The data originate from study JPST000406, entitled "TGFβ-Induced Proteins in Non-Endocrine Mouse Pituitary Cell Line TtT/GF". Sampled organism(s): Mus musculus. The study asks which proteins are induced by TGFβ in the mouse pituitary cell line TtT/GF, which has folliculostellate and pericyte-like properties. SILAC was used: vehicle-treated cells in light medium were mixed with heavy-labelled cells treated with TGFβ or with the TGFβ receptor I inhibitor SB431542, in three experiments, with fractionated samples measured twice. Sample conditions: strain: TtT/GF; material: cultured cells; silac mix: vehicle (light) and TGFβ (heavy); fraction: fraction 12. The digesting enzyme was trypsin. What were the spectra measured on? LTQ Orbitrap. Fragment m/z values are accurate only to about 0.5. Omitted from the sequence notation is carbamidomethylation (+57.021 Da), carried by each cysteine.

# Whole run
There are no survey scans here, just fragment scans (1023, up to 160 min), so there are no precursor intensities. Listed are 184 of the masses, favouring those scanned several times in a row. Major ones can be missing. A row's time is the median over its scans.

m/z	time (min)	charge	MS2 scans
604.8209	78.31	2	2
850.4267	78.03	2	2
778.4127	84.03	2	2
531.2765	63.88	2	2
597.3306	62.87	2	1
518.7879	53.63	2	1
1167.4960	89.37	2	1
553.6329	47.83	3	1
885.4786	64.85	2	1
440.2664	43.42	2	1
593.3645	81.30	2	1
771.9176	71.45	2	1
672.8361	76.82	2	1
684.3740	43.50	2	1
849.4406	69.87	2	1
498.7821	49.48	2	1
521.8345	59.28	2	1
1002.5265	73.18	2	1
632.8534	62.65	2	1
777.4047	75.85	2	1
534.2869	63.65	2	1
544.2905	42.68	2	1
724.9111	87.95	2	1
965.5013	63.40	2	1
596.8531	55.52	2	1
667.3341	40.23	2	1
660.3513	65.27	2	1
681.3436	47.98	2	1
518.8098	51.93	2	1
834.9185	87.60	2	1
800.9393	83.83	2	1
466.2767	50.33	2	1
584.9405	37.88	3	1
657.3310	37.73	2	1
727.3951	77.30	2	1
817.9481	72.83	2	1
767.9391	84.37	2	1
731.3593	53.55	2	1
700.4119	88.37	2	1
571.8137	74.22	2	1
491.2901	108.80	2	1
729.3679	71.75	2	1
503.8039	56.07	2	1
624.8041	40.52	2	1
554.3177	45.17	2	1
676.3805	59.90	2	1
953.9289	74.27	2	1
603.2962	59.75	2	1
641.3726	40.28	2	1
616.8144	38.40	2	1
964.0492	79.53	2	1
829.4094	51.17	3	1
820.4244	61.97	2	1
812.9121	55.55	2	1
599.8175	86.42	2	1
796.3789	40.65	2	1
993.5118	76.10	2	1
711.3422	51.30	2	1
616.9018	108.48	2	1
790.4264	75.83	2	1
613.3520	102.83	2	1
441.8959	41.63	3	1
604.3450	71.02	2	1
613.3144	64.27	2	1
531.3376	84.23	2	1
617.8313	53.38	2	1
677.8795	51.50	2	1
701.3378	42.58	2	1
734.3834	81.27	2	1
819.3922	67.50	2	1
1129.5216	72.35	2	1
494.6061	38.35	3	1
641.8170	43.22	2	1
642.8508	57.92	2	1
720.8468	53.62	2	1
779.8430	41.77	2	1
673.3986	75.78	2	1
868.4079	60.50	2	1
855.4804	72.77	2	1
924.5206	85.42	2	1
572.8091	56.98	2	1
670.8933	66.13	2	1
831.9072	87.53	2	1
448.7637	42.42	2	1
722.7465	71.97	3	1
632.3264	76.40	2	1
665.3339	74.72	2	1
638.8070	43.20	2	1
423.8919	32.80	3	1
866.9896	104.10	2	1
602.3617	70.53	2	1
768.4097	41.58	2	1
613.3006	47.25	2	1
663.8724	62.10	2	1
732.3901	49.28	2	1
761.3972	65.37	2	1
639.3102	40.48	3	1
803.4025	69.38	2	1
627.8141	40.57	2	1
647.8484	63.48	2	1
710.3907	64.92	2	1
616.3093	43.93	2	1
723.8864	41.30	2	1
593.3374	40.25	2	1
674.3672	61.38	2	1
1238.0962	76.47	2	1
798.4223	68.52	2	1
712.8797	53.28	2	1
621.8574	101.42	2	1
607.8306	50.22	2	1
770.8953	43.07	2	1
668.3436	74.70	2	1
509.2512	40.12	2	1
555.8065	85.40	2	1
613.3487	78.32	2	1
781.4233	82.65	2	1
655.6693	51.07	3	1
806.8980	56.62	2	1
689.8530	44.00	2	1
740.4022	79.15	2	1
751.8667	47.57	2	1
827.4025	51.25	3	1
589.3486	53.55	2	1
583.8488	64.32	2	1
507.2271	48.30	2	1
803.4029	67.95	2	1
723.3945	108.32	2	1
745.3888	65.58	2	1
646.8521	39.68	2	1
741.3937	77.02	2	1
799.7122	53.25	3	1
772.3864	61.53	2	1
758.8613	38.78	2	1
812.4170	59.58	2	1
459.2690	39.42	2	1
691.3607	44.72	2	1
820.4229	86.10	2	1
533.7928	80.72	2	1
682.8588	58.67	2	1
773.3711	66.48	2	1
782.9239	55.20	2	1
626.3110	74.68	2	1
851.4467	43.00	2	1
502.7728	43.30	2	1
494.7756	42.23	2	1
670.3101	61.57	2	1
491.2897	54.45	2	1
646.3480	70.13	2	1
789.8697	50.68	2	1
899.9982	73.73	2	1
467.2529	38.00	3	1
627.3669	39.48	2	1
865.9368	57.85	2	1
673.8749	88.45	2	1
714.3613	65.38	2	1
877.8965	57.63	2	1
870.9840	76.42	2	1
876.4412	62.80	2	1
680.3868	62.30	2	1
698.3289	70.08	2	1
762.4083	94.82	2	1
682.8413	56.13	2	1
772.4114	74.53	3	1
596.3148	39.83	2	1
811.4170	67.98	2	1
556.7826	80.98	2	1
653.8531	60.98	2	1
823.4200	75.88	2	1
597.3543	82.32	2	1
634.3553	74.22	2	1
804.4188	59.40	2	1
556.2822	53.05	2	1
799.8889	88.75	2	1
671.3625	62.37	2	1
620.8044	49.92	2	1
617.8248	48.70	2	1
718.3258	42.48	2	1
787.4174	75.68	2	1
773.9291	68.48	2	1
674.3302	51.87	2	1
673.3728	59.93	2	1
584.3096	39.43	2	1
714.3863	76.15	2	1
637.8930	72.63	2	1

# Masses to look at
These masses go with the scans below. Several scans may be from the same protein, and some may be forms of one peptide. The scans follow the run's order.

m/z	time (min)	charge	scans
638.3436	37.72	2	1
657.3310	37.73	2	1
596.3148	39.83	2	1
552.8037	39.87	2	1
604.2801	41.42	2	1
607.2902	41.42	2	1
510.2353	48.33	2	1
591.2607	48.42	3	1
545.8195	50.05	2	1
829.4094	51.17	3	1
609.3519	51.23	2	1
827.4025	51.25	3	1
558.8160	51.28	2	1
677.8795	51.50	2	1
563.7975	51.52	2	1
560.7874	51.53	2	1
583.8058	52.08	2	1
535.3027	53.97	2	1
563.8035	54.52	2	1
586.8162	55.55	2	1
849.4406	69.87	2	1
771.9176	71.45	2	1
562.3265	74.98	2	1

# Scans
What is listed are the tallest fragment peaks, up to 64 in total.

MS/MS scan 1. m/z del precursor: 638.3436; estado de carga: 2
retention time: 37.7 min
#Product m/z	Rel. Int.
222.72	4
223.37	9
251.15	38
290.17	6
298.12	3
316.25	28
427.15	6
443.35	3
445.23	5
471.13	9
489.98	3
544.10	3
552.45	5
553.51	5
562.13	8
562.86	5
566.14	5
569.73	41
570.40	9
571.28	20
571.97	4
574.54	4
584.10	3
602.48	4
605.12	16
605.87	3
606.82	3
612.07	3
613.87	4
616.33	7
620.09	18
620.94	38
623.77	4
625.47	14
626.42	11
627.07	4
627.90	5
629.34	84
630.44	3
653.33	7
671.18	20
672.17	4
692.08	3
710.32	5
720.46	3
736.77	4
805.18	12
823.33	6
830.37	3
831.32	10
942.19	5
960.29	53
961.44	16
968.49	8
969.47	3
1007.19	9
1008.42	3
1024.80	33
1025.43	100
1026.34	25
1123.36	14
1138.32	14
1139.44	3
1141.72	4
Identified fragments:
y2	316.25
y3	445.23
y5	671.18
y6	805.18
y7	968.49
y8	1025.43
y9	1138.32
y9^2	569.73
b2	251.15
b4	471.13
b5	605.12
b7	831.32
b8	960.29
b9	1123.36
b9^2	562.13
y2-H2O	298.12
y3-H2O	427.15
y5-H2O	653.33
b3-H2O	290.17
b8-H2O	942.19
precursor-H2O^2	629.34
y5+i	672.17
b8+i	961.44
y7+i	969.47
y8+i	1026.34
y9+i	1139.44
Putative IDs:
* HLGYK[+6.0201]PEEYK[+6.0201]	0.99
Protein: Unconventional myosin-Ic (Myo1c, Q9WTI7)

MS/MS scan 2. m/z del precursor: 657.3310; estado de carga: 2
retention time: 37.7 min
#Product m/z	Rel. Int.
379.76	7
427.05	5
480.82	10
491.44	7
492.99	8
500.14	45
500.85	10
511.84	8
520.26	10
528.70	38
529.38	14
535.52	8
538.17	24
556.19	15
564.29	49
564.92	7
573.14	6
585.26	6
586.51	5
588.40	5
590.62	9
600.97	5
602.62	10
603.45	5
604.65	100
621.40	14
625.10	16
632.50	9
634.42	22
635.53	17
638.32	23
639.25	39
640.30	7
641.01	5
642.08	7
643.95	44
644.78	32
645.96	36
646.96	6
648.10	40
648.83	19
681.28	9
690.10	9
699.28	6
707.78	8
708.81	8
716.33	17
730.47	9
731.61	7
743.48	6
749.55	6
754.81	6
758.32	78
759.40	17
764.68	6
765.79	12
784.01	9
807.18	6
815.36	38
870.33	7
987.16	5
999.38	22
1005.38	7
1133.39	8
Identified fragments:
y6	564.29
y8	758.32
y8^2	379.76
y9	815.36
y11	999.38
y11^2	500.14
y12^2	528.70
b7	556.19
b10	807.18
b12	1005.38
b14	1133.39
b7-H2O	538.17
precursor-H2O^2	648.10
y8+i	759.40
Putative IDs:
* GEAGPSGPPGPTGAR[+6.0201]	0.99
Protein: Collagen alpha-1(I) chain (Col1a1, P11087)

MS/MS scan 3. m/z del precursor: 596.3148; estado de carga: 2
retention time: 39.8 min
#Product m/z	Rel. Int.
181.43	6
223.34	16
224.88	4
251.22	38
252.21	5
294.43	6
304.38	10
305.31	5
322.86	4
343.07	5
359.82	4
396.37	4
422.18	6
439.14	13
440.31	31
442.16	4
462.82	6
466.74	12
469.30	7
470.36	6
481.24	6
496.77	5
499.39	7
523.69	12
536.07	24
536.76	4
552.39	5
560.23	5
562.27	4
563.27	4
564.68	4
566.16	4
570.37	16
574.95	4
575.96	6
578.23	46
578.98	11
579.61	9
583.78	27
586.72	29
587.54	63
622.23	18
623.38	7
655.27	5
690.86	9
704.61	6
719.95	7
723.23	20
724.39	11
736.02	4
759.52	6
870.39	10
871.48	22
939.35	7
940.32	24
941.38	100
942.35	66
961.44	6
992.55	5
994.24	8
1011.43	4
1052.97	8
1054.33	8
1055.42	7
Identified fragments:
y5	622.23
y6	723.23
y7	870.39
y8	941.38
b2	251.22
b4	469.30
b5	570.37
b9	1011.43
a2	223.34
precursor-H2O^2	587.54
y5+i	623.38
y6+i	724.39
y8+i	942.35
Putative IDs:
* HIAFTPESQR[+6.0201]	0.99
Protein: Serine/threonine-protein phosphatase 6 regulatory subunit 3 (Ppp6r3, Q922D4)

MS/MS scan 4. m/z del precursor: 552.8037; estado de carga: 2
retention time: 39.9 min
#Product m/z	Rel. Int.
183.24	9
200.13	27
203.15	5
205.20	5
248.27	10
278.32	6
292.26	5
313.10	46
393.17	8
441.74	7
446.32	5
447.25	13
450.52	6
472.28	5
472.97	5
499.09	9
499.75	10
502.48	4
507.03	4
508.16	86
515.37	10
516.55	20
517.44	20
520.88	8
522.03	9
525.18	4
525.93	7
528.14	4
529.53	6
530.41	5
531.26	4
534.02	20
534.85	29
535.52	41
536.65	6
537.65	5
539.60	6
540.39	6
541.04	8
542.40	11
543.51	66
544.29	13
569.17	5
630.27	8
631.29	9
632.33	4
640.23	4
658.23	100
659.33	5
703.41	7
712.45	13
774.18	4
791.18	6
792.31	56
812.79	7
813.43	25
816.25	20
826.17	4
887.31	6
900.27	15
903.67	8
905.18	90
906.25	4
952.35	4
Identified fragments:
y4	393.17
y7	658.23
y8	792.31
b2	200.13
b3	313.10
b4	447.25
b7	712.45
b8	813.43
y7-H2O	640.23
b10^2 or y10-H2O^2	508.16
precursor-H2O^2	543.51
y7+i	659.33
Putative IDs:
* AQLK[+6.0201]PPATSDA	0.99
Protein: Integrin alpha-5 (Itga5, P11688)

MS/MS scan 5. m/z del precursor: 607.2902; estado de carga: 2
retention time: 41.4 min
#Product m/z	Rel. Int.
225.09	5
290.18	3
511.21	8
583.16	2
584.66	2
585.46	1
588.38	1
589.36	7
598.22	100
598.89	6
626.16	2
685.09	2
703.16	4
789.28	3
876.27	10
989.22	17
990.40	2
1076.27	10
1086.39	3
Identified fragments:
y4	511.21
y5	626.16
y6	789.28
y7	876.27
y8	989.22
y9	1076.27
b2	225.09
b6	703.16
b6-H2O	685.09
precursor-H2O^2	598.22
precursor-NH3^2	598.89
y8+i	990.40
Putative IDs:
* HSLSYDCIGR[+6.0201]	0.99
Protein: Hydroxymethylglutaryl-CoA synthase, cytoplasmic (Hmgcs1, Q8JZK9)

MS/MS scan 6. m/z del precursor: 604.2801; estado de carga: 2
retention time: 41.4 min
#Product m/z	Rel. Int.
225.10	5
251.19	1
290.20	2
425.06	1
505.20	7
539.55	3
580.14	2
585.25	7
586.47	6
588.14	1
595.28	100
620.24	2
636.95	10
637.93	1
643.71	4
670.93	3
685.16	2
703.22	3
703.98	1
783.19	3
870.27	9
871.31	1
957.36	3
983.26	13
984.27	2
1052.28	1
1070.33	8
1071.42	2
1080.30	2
Against scan 5, this peptide measures about 6.02 Da lighter. Recurring here: that scan's b2 and b6. Moved by the same mass: that scan's y4 to 505.20, y6 to 783.19, y7 to 870.27, y8 to 983.26, y9 to 1070.33.
Identified fragments:
y4	505.20
y6	783.19
y7	870.27
y8	983.26
y9	1070.33
b2	225.10
b5	588.14
b6	703.22
b6-H2O	685.16
precursor-H2O^2	595.28
y7+i	871.31
y8+i	984.27
y9+i	1071.42
Putative IDs:
* HSLSYDCIGR	0.99
Protein: Hydroxymethylglutaryl-CoA synthase, cytoplasmic (Hmgcs1, Q8JZK9)

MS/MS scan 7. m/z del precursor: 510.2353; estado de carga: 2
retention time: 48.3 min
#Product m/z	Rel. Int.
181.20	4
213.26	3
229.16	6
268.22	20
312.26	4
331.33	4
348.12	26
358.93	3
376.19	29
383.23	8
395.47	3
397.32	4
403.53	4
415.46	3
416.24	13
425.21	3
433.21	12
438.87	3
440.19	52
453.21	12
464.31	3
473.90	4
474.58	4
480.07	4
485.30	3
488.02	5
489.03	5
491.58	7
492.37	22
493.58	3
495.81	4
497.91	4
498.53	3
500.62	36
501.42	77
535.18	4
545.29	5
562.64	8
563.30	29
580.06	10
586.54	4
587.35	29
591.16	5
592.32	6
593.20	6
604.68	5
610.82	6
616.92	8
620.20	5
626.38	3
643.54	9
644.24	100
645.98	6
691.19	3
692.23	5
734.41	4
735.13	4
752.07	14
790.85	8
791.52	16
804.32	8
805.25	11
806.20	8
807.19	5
Identified fragments:
y1	181.20
y2	268.22
y3	383.23
y4	440.19
y5	587.35
y6	644.24
y7	791.52
y8^2	453.21
b3	229.16
b4	376.19
b5	433.21
y6-H2O	626.38
b5-NH3	416.24
b6-NH3	563.30
b7-NH3	620.20
b8-H2O	734.41
a4	348.12
precursor-H2O^2	501.42
Putative IDs:
* GGNFGFGDSR[+6.0201]	0.99
Protein: Heterogeneous nuclear ribonucleoproteins A2/B1 (Hnrnpa2b1, O88569)

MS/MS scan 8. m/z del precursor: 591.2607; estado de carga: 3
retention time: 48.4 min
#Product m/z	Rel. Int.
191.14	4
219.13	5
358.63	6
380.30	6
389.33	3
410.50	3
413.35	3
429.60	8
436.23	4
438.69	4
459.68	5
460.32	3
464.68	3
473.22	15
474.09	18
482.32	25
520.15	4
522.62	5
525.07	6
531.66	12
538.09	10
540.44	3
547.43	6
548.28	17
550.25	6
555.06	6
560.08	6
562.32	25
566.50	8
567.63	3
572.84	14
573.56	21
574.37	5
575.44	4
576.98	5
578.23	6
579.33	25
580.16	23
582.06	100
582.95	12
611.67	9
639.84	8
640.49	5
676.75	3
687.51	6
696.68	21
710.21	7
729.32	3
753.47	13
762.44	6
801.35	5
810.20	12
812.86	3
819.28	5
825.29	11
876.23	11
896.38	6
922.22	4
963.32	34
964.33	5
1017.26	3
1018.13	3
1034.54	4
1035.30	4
Identified fragments:
y14^2	753.47
y15^3	548.28
b5-H2O	474.09
Putative IDs:
* EHAGPHSSVSAEEFCK	0.90
Protein: Probable helicase senataxin (Setx, A2AKX3)

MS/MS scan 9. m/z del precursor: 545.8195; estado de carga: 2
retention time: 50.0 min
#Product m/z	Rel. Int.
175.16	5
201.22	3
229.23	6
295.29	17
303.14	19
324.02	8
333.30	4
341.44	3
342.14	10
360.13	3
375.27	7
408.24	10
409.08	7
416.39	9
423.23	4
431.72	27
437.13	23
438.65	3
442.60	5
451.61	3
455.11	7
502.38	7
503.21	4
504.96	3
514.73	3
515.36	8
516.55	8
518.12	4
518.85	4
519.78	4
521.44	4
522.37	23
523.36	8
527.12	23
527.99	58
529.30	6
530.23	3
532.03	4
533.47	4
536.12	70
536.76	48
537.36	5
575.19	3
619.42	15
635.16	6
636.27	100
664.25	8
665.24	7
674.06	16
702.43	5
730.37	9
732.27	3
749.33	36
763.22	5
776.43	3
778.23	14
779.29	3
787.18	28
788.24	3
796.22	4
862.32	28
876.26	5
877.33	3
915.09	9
Identified fragments:
y2	295.29
y3	408.24
y4	522.37
y5	636.27
y6	749.33
y7	862.32
y7^2	431.72
b2	229.23
b3	342.14
b4	455.11
y5-NH3	619.42
y6-NH3	732.27
b3-H2O	324.02
b4-H2O	437.13
b7-H2O	778.23
precursor-H2O^2	536.76
y4+i	523.36
Putative IDs:
* EVLINNINR[+6.0201]	0.99
Protein: Eukaryotic translation initiation factor 2 subunit 1 (Eif2s1, Q6ZWX6)

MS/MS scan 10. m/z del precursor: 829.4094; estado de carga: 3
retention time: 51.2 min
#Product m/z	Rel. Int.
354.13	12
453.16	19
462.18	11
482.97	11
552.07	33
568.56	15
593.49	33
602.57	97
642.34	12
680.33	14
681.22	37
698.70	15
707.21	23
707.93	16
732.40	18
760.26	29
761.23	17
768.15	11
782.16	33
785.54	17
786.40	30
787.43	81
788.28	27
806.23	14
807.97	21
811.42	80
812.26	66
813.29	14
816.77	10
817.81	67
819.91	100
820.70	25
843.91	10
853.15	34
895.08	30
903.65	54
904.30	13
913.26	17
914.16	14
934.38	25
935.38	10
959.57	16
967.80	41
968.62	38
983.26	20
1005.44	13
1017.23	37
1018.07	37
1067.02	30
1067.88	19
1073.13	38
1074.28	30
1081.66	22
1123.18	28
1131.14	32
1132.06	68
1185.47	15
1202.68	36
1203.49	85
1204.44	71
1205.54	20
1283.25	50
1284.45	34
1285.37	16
Identified fragments:
y4	462.18
y9	934.38
y10	1005.44
y12	1203.49
y14^2	707.21
y15^2	787.43
y16^2	853.15
y17^2	903.65
y18^2	967.80
y19^2	1017.23
y20^2	1067.02
b3	354.13
b4	453.16
b5	552.07
b6	681.22
b7	782.16
b8	913.26
b9	1073.13
b11	1283.25
b11^2	642.34
b20^2	1081.66
b21^2	1132.06
y16-H2O^2	843.91
y12^2 or y17^3	602.57
y7 or b13-H2O^2	732.40
y9+i	935.38
b9+i	1074.28
y12+i	1204.44
Putative IDs:
* SHEVVETMCPLPTATTGNVHTAK[+6.0201]	0.99
Protein: KN motif and ankyrin repeat domain-containing protein 2 (Kank2, Q8BX02)

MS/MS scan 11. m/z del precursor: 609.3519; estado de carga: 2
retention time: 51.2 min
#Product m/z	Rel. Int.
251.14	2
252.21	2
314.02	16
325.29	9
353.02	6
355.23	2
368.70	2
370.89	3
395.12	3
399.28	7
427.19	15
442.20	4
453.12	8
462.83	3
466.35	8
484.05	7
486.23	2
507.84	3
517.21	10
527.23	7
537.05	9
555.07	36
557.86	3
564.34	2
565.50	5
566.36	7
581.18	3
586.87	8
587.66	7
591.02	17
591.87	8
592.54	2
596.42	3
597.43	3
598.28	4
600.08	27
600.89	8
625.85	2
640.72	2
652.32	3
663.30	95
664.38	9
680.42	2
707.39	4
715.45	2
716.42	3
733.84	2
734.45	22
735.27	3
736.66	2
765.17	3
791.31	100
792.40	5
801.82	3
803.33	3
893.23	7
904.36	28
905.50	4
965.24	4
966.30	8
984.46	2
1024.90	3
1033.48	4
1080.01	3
Identified fragments:
y3	325.29
y4	453.12
y5	566.36
y6	663.30
y7	734.45
y8	791.31
y9	904.36
y10	1033.48
y10^2	517.21
b3	314.02
b4	427.19
b5	484.05
b6	555.07
b7	652.32
b6-H2O	537.05
a4	399.28
precursor-H2O^2	600.08
y6+i	664.38
y7+i	735.27
y8+i	792.40
y9+i	905.50
Putative IDs:
* LAEIGAPIQGSR[+6.0201]	0.99
Protein: Splicing factor 3B subunit 2 (Sf3b2, Q3UJB0)

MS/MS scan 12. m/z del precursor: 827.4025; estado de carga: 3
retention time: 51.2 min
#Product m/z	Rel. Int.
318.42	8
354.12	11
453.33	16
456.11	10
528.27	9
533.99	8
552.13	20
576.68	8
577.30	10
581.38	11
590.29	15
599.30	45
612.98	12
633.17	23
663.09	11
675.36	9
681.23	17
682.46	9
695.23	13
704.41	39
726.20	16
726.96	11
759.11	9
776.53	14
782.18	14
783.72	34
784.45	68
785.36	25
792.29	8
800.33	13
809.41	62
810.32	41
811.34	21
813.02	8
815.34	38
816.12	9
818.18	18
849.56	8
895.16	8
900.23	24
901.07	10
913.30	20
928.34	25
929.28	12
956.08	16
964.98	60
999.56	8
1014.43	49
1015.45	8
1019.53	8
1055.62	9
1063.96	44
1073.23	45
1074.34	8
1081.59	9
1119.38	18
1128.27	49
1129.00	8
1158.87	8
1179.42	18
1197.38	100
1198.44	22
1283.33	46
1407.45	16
Against scan 10, this peptide measures about 6.02 Da lighter. Shared peaks include that scan's b3, b5, b6, b7, b8, b9, b11 and b20^2. Moved by the same mass, divided by the ion's charge: scan 10's y4 to 456.11, y9 to 928.34, y14^2 to 704.41, y15^2 to 784.45, y17^2 to 900.23.
Identified fragments:
y4	456.11
y7	726.20
y9	928.34
y12^2	599.30
y14^2	704.41
y15^2	784.45
y17^2	900.23
y18^2	964.98
y19^2	1014.43
y20^2	1063.96
y21^2	1128.27
b3	354.12
b5	552.13
b6	681.23
b7	782.18
b8	913.30
b9	1073.23
b11	1283.33
b20^2	1081.59
y12-H2O	1179.42
y12-H2O^2	590.29
y14-H2O^2	695.23
y21-H2O^2	1119.38
b5-H2O	533.99
b6-H2O	663.09
b8-H2O	895.16
b10-H2O^2	576.68
b11-H2O^2	633.17
b15-H2O^2	818.18
y12 or y22^2	1197.38
y9+i	929.28
b9+i	1074.34
Putative IDs:
* SHEVVETMCPLPTATTGNVHTAK	0.99
Protein: KN motif and ankyrin repeat domain-containing protein 2 (Kank2, Q8BX02)

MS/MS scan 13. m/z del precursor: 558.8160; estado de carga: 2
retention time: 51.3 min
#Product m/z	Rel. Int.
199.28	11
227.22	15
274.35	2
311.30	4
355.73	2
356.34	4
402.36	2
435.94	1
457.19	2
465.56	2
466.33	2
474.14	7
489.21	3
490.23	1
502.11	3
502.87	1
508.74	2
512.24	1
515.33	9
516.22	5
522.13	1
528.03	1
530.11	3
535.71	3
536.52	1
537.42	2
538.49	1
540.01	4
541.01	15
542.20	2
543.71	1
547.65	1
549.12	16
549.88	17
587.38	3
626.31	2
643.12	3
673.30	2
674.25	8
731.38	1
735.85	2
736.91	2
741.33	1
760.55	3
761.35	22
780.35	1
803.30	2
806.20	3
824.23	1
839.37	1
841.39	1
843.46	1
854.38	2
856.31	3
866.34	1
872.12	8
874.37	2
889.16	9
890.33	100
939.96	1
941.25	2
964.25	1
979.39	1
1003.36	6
Identified fragments:
y3	311.30
y4	474.14
y5	587.38
y6	674.25
y7	761.35
y8	890.33
y9	1003.36
b2	227.22
b5	530.11
b6	643.12
b7	806.20
a2	199.28
precursor-H2O^2	549.88
Putative IDs:
* ILESSLYSAK[+6.0201]	0.99
Protein: Integrin alpha-5 (Itga5, P11688)

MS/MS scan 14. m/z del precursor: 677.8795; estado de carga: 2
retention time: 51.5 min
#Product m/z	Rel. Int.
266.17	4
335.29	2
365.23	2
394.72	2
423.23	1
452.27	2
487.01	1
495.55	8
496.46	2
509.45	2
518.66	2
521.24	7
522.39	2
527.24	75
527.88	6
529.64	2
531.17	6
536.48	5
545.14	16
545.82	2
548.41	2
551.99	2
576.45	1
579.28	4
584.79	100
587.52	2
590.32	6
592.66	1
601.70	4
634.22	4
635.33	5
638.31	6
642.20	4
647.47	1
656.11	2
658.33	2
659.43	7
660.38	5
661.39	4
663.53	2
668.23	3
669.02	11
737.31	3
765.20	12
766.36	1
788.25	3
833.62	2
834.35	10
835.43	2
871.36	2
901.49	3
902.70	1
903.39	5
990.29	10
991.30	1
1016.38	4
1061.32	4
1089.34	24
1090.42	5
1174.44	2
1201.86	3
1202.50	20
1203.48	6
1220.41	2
Identified fragments:
y2	266.17
y5	590.32
y6	737.31
y7	834.35
y9^2	527.24
y10^2	584.79
y11^2	642.20
b5	521.24
b7	765.20
b9	990.29
b9^2	495.55
b10	1089.34
b10^2	545.14
b11	1202.50
b11^2	601.70
a10	1061.32
a11	1174.44
precursor-H2O^2	669.02
b5+i	522.39
b7+i	766.36
y7+i	835.43
b9+i	991.30
b10+i	1090.42
b11+i	1203.48
Putative IDs:
* ADDGR[+6.0201]PFPQVIK[+6.0201]	0.99
Protein: Fructose-bisphosphate aldolase A (Aldoa, P05064)

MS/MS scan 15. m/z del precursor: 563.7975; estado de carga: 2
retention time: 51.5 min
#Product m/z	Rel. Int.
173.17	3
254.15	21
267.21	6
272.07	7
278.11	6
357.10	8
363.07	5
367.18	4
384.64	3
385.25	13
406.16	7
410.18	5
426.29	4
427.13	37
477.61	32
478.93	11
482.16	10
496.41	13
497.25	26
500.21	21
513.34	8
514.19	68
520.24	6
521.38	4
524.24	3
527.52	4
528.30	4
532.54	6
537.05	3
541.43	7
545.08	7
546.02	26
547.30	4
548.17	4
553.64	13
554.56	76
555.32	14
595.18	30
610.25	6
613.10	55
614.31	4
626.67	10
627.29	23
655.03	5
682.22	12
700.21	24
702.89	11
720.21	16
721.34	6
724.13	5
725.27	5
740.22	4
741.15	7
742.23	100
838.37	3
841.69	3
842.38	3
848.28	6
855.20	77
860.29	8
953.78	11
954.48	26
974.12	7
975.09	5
Identified fragments:
y2	267.21
y3	427.13
y4	514.19
y5	627.29
y6	742.23
y7	855.20
y8	954.48
y8^2	477.61
b2	173.17
b3	272.07
b4	385.25
b5	500.21
b7	700.21
b8	860.29
y3-NH3	410.18
y4-NH3	497.25
y5-NH3	610.25
y6-NH3	725.27
y7-NH3	838.37
b3-H2O	254.15
b4-H2O	367.18
b5-H2O	482.16
b7-H2O	682.22
b8-H2O	842.38
a4	357.10
precursor-H2O^2	554.56
Putative IDs:
* ATVLDLSCNK[+6.0201]	0.99
Protein: Leucine-rich repeat-containing protein 59 (Lrrc59, Q922Q8)

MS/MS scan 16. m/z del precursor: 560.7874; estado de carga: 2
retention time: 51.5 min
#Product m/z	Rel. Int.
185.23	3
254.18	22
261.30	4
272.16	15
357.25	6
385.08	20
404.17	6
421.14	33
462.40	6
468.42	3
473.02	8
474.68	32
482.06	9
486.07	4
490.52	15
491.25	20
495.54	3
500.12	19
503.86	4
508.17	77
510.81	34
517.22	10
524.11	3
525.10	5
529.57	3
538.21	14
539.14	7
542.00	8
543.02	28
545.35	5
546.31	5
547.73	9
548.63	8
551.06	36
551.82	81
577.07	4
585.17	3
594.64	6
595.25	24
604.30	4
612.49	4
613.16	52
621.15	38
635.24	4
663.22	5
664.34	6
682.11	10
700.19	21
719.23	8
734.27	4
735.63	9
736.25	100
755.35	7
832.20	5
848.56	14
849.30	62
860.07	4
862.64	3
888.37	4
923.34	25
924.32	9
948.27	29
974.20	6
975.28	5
Relative to scan 15, the neutral mass is about 6.02 Da lighter. Recurring here: scan 15's b3, b4, b5 and b7. Shifted by that mass: that scan's y3 to 421.14, y4 to 508.17, y5 to 621.15, y6 to 736.25, y7 to 849.30.
Identified fragments:
y3	421.14
y4	508.17
y5	621.15
y6	736.25
y7	849.30
y8	948.27
y8^2	474.68
y9^2	525.10
b3	272.16
b4	385.08
b5	500.12
b6	613.16
b7	700.19
b9	974.20
y3-NH3	404.17
y6-NH3	719.23
b3-H2O	254.18
b5-H2O	482.06
b6-H2O	595.25
b7-H2O	682.11
a4	357.25
precursor-H2O^2	551.82
b9+i	975.28
Putative IDs:
* ATVLDLSCNK	0.99
Protein: Leucine-rich repeat-containing protein 59 (Lrrc59, Q922Q8)

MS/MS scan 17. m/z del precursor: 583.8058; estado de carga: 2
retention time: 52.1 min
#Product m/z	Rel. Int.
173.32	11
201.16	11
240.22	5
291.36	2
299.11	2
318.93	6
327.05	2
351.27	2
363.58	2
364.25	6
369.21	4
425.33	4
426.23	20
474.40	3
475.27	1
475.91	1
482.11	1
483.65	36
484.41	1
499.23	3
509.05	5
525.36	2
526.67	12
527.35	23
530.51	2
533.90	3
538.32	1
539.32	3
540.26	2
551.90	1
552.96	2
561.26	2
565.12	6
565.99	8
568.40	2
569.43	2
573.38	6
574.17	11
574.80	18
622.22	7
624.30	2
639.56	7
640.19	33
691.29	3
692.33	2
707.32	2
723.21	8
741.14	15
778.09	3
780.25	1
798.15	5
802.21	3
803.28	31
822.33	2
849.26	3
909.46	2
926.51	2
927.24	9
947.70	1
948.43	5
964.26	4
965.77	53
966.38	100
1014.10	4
Identified fragments:
y2	240.22
y3	369.21
y4	426.23
y7	803.28
y8	966.38
y8^2	483.65
b2	201.16
b3	364.25
b6	741.14
b7	798.15
b8	927.24
y8-H2O	948.43
b6-H2O	723.21
b8-H2O	909.46
a4	499.23
y5 or b4	527.35
y6 or b5	640.19
precursor-H2O^2	574.80
Putative IDs:
* SIYYITGESK[+6.0201]	0.99
Protein: Heat shock protein HSP 90-beta (Hsp90ab1, P11499)

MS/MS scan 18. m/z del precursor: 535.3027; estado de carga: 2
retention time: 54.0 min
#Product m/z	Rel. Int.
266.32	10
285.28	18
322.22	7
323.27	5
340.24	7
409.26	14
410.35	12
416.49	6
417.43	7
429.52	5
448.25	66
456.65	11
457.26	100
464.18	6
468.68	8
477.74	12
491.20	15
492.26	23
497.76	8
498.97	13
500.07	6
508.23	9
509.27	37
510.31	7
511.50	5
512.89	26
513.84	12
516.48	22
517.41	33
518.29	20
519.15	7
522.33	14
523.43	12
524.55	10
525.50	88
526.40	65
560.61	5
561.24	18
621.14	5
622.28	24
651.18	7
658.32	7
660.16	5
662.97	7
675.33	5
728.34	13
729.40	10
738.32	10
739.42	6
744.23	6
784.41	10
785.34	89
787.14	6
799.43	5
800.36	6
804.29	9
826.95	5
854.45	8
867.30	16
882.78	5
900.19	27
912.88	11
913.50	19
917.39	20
Identified fragments:
y2	266.32
y4	509.27
y5	622.28
y6	785.34
y7	913.50
y7^2	457.26
b3	285.28
b4	448.25
b5	561.24
b6	675.33
b7	804.29
b8	917.39
y4-H2O	491.20
y4-NH3	492.26
b6-NH3	658.32
y4+i	510.31
Putative IDs:
* GVQYLNEIK[+6.0201]	0.99
Protein: Elongation factor 2 (Eef2, P58252)

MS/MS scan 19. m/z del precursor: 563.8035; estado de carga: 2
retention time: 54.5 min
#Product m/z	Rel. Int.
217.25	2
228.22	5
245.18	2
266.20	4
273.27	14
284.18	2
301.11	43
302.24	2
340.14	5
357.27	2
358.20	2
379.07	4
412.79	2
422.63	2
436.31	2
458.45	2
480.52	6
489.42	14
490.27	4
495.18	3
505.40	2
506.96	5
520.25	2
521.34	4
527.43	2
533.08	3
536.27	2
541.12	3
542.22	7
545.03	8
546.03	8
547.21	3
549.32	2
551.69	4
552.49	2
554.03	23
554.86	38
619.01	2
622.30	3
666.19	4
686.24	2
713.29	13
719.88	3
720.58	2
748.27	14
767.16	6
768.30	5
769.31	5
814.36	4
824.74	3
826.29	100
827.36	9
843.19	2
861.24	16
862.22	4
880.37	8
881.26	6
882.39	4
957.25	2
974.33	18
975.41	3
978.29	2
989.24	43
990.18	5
Identified fragments:
y2	266.20
y3	379.07
y5	622.30
y7	826.29
y8	989.24
b2	301.11
b5	619.01
b6	748.27
b7	861.24
b8	974.33
b3-H2O	340.14
precursor-H2O^2	554.86
y7+i	827.36
b7+i	862.22
b8+i	975.41
y8+i	990.18
Putative IDs:
* HYGFNEILK[+6.0201]	0.99
Protein: TBC1 domain family member 15 (Tbc1d15, Q9CXF4)

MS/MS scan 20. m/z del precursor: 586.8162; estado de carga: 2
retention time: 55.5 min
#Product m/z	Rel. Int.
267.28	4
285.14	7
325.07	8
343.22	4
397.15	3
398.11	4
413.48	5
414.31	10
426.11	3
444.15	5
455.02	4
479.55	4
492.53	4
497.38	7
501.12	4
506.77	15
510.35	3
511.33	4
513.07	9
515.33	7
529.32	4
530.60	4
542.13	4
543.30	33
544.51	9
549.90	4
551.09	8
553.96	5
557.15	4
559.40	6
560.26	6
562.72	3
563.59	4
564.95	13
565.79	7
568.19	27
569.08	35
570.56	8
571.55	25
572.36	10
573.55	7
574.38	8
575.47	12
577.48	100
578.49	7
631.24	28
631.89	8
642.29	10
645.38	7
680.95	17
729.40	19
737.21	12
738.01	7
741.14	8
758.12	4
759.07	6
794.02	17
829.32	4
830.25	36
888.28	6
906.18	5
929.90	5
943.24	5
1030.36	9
Identified fragments:
y3	414.31
y5	642.29
y6	729.40
y7	830.25
y9	1030.36
b4	343.22
b5	444.15
y3-NH3	397.15
y9-H2O^2	506.77
b4-H2O	325.07
b5-H2O	426.11
b8-H2O	741.14
b9-H2O	888.28
y4 or b6-H2O	513.07
precursor-H2O^2	577.48
Putative IDs:
* AASITSEVFNK[+6.0201]	0.99
Protein: FACT complex subunit SPT16 (Supt16h, Q920B9)

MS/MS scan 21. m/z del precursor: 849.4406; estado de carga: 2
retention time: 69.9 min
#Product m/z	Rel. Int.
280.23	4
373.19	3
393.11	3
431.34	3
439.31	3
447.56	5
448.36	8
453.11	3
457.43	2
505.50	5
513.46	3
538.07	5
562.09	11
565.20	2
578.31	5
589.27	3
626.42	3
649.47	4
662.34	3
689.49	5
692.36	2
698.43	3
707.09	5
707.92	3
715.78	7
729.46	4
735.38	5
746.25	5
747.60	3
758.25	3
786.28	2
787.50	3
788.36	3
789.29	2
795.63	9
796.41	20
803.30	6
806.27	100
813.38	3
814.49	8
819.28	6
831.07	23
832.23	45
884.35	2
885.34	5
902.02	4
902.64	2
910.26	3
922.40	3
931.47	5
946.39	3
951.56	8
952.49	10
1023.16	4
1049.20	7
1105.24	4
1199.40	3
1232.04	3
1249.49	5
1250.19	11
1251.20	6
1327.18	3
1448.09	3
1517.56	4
Identified fragments:
y2	280.23
y5	562.09
y6	649.47
y7	796.41
y9	952.49
b7	746.25
b8	803.30
b12	1250.19
b15	1517.56
b8-NH3	786.28
b9-H2O	884.35
b9-NH3	885.34
b12+i	1251.20
Putative IDs:
* AQQEFAAGVFSNPAVR[+6.0201]	0.99
Protein: Secretory carrier-associated membrane protein 3 (Scamp3, O35609)

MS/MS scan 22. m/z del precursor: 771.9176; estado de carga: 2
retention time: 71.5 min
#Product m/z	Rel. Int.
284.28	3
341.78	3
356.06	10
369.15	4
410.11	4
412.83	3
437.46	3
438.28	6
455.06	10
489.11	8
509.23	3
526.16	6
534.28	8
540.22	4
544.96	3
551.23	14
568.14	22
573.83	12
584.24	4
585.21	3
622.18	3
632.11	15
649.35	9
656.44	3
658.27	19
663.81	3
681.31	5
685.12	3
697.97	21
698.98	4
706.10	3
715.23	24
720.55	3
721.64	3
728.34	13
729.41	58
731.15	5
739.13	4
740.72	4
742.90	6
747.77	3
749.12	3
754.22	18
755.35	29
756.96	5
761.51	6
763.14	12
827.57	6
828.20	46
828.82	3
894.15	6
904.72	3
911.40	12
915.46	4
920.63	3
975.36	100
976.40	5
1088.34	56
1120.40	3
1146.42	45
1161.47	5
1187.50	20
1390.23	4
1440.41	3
Identified fragments:
y5	632.11
y6	731.15
y7	828.20
y8	975.36
y9	1088.34
y10	1187.50
y11^2	658.27
b3	356.06
b4	455.06
b5	568.14
b6	715.23
b8	911.40
b10	1161.47
y11-H2O^2	649.35
b5-NH3	551.23
a5	540.22
y8+i	976.40
Putative IDs:
* LNQVIFPVSYNDK[+6.0201]	0.99
Protein: N-alpha-acetyltransferase 50 (Naa50, Q6PGB6)

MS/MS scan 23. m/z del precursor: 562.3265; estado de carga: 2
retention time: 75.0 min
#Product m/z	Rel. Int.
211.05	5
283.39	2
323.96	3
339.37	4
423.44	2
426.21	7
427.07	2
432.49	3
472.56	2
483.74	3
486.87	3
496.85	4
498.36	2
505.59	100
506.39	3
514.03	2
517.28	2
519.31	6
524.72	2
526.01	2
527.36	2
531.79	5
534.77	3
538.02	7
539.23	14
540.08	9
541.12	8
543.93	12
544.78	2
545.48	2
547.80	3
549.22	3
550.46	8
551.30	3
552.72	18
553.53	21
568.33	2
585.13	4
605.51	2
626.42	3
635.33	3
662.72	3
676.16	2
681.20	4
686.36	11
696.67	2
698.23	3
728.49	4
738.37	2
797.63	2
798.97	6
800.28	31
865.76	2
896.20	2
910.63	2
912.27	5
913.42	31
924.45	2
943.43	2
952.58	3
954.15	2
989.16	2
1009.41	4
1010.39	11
Identified fragments:
y4	426.21
y5	539.23
y6	686.36
y7	800.28
y8	913.42
y9	1010.39
y9^2	505.59
b2	211.05
b5	585.13
b6	698.23
precursor-H2O^2	553.53
y4+i	427.07
Putative IDs:
* LPLNFLSGEK[+6.0201]	0.99
Protein: N-alpha-acetyltransferase 15, NatA auxiliary subunit (Naa15, Q80UM3)

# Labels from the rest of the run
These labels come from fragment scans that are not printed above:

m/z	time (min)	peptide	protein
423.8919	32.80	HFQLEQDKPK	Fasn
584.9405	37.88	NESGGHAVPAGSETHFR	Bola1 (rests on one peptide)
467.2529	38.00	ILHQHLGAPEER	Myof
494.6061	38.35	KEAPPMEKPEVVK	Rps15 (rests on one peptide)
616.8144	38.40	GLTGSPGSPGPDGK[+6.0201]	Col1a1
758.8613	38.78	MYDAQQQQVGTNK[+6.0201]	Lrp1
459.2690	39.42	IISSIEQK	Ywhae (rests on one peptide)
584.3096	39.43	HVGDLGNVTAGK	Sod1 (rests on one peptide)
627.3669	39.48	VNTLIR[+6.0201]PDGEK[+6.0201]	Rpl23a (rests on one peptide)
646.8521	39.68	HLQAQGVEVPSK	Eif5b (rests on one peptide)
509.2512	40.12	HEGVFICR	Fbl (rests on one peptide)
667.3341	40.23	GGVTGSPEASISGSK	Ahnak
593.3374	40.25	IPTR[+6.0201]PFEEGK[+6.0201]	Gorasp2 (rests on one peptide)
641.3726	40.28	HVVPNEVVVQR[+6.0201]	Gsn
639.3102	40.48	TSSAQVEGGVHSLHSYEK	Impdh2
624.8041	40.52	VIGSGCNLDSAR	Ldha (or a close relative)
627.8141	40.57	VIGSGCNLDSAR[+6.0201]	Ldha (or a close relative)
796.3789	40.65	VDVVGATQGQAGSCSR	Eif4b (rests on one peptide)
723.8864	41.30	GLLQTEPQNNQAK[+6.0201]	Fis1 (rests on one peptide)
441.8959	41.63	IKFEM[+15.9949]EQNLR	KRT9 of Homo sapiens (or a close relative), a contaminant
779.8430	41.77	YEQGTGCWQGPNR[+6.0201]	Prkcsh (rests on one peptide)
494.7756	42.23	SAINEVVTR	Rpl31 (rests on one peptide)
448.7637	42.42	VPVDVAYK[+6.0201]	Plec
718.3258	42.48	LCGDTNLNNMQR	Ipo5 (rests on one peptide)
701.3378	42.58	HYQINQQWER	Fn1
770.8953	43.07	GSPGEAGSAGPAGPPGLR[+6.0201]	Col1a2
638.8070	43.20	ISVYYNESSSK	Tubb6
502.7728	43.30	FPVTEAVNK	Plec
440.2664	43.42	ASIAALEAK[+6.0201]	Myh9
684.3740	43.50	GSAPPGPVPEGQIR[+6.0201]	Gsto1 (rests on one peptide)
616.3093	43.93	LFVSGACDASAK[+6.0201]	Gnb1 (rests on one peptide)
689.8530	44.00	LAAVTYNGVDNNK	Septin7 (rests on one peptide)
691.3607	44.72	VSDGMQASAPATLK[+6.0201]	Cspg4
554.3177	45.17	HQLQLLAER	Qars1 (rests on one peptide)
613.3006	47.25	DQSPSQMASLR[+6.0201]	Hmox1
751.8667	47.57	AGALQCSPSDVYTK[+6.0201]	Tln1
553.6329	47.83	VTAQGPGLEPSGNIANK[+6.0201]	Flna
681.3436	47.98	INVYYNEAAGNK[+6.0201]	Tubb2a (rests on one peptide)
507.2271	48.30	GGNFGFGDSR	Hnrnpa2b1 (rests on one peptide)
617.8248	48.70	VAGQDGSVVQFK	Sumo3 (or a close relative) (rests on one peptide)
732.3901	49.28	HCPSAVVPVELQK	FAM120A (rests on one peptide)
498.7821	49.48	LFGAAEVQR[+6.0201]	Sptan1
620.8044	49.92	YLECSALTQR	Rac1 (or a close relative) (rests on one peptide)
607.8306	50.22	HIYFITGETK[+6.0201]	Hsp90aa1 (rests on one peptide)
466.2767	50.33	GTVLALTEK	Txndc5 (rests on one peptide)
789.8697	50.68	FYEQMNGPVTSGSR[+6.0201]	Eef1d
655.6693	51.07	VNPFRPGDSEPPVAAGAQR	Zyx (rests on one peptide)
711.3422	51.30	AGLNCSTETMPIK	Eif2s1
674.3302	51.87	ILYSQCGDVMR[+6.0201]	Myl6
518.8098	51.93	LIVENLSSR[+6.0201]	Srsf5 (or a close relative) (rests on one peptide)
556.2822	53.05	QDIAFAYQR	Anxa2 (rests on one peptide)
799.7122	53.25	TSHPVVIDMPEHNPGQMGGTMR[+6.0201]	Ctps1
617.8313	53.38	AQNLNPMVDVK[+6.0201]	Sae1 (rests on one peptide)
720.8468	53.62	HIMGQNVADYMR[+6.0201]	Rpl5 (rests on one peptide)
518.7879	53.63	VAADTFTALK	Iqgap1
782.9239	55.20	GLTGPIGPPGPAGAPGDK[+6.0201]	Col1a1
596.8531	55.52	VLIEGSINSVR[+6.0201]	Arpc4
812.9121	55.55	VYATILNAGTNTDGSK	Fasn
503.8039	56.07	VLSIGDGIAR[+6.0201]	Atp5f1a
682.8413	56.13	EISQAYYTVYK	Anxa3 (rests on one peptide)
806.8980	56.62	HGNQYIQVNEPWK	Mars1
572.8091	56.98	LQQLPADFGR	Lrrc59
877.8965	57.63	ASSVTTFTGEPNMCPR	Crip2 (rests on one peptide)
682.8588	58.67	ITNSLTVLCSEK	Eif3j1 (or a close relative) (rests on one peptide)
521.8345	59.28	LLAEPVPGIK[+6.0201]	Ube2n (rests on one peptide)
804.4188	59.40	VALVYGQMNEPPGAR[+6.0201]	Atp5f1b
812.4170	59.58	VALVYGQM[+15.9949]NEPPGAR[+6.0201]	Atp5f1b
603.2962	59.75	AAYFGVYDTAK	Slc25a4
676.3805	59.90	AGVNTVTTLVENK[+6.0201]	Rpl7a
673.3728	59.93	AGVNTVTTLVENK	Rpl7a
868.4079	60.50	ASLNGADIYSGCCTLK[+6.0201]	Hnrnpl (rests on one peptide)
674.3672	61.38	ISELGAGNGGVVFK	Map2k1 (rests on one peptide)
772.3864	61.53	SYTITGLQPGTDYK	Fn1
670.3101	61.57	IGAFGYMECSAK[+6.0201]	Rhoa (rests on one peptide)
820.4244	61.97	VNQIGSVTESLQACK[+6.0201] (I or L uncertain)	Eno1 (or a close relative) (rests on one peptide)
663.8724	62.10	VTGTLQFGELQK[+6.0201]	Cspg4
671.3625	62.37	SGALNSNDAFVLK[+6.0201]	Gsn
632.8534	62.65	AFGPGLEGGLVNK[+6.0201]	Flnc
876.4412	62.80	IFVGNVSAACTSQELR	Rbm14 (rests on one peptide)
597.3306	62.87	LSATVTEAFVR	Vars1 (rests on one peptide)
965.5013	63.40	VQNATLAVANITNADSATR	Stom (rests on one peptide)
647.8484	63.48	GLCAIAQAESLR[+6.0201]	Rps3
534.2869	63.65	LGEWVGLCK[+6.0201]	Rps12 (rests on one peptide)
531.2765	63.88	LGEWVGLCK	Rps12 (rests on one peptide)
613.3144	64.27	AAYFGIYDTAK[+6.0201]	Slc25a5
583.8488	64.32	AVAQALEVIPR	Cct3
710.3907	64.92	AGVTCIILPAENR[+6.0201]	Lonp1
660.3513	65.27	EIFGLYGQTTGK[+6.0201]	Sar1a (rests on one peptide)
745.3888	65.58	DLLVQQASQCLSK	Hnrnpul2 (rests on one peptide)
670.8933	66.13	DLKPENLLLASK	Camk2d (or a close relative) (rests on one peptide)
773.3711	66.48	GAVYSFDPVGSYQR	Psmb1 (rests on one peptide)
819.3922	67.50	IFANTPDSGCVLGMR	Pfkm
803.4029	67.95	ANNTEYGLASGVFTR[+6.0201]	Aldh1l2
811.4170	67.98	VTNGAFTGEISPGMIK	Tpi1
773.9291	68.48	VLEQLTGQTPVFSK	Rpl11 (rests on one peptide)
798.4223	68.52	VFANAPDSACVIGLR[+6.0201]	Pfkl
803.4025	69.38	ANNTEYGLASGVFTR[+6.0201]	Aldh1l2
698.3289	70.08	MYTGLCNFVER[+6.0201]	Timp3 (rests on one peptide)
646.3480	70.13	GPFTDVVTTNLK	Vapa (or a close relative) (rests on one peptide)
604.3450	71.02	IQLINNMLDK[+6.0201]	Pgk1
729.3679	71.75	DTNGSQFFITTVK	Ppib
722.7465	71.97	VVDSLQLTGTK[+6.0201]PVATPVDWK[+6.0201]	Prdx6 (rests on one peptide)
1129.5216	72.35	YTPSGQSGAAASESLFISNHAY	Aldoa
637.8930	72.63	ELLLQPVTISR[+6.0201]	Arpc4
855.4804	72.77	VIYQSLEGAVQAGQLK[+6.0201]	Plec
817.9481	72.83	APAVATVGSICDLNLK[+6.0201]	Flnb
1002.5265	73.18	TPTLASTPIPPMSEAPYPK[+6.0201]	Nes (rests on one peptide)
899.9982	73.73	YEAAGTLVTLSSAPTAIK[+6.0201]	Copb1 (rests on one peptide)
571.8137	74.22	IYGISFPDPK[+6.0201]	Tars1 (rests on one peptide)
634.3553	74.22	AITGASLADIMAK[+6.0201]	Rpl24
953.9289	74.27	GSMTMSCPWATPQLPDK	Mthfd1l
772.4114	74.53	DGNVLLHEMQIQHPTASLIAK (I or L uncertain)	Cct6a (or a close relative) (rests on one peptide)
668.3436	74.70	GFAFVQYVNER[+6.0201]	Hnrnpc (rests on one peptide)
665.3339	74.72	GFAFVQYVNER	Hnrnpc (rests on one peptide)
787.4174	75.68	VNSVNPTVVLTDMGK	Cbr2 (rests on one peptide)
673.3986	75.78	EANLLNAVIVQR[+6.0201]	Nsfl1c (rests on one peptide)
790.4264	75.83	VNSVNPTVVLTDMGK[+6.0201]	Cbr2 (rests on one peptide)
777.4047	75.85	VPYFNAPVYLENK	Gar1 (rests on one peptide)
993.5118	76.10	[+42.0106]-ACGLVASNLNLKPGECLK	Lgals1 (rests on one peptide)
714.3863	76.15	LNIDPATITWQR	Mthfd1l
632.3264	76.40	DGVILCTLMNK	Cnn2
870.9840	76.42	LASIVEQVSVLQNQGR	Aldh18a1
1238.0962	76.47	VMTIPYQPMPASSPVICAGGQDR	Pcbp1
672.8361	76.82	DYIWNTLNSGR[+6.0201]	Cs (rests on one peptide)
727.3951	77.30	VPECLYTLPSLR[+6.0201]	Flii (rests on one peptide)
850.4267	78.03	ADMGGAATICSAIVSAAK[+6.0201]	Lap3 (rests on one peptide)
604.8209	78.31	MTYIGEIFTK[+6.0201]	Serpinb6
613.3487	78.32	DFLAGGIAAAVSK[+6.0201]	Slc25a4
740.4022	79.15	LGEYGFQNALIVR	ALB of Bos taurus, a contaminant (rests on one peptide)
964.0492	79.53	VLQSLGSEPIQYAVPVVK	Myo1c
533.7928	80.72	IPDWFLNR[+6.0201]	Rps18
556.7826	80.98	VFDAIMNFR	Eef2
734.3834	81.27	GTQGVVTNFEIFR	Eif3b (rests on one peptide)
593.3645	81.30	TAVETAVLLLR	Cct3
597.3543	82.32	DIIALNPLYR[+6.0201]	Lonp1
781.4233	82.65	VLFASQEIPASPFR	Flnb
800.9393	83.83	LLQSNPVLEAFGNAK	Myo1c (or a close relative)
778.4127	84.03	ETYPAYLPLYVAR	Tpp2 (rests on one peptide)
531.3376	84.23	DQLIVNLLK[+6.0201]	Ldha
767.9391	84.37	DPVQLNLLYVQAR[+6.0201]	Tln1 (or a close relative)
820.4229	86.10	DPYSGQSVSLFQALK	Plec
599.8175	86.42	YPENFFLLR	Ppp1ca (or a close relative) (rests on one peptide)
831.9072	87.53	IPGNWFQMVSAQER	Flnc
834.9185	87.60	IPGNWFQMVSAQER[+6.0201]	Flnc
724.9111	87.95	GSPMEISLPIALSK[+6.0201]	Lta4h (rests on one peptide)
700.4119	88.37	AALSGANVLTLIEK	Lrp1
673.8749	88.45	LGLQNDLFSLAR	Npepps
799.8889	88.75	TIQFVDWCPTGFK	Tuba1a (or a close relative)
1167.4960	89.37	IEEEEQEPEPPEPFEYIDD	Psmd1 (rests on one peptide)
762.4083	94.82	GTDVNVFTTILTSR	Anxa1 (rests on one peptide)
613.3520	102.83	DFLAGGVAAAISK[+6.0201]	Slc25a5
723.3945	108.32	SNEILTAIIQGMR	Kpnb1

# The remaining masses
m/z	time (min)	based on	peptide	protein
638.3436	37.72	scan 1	HLGYK[+6.0201]PEEYK[+6.0201]	Myo1c
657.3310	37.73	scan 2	GEAGPSGPPGPTGAR[+6.0201]	Col1a1
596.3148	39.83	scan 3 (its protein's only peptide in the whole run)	HIAFTPESQR[+6.0201]	Ppp6r3 (rests on one peptide)
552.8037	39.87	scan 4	AQLK[+6.0201]PPATSDA	Itga5
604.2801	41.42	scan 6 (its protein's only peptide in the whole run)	HSLSYDCIGR	Hmgcs1 (rests on one peptide)
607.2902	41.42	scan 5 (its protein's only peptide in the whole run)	HSLSYDCIGR[+6.0201]	Hmgcs1 (rests on one peptide)
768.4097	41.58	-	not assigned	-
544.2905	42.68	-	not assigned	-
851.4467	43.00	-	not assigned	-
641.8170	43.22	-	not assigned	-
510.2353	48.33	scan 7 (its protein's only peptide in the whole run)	GGNFGFGDSR[+6.0201]	Hnrnpa2b1 (rests on one peptide)
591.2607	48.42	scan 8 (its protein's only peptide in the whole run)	EHAGPHSSVSAEEFCK	Setx (rests on one peptide)
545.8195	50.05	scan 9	EVLINNINR[+6.0201]	Eif2s1
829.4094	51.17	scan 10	SHEVVETMCPLPTATTGNVHTAK[+6.0201]	Kank2
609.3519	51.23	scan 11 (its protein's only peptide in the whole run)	LAEIGAPIQGSR[+6.0201]	Sf3b2 (rests on one peptide)
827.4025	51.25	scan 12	SHEVVETMCPLPTATTGNVHTAK	Kank2
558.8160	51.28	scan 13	ILESSLYSAK[+6.0201]	Itga5
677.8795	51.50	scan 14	ADDGR[+6.0201]PFPQVIK[+6.0201]	Aldoa
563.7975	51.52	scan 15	ATVLDLSCNK[+6.0201]	Lrrc59
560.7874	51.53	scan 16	ATVLDLSCNK	Lrrc59
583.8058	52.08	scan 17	SIYYITGESK[+6.0201]	Hsp90ab1
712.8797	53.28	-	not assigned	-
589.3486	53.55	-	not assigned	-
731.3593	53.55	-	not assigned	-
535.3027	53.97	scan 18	GVQYLNEIK[+6.0201]	Eef2
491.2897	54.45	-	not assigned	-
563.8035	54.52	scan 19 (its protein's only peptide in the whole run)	HYGFNEILK[+6.0201]	Tbc1d15 (rests on one peptide)
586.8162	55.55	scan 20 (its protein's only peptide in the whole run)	AASITSEVFNK[+6.0201]	Supt16h (rests on one peptide)
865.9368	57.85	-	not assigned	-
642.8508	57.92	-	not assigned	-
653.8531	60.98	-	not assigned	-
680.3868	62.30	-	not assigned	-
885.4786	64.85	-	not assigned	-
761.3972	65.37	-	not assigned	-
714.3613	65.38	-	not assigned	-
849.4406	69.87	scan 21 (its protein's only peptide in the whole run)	AQQEFAAGVFSNPAVR[+6.0201]	Scamp3 (rests on one peptide)
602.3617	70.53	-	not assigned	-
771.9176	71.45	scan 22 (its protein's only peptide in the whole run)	LNQVIFPVSYNDK[+6.0201]	Naa50 (rests on one peptide)
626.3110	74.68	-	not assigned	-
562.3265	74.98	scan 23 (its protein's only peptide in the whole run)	LPLNFLSGEK[+6.0201]	Naa15 (rests on one peptide)
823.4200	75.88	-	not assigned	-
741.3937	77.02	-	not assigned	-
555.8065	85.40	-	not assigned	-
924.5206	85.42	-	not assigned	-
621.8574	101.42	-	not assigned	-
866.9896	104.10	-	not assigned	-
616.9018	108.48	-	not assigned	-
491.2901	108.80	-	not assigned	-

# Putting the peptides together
- Scans 4 and 13: 2 peptides of Integrin alpha-5 (Itga5, P11688). These scans cover residues 123-132 and 1043-1053 of its 1053 residues.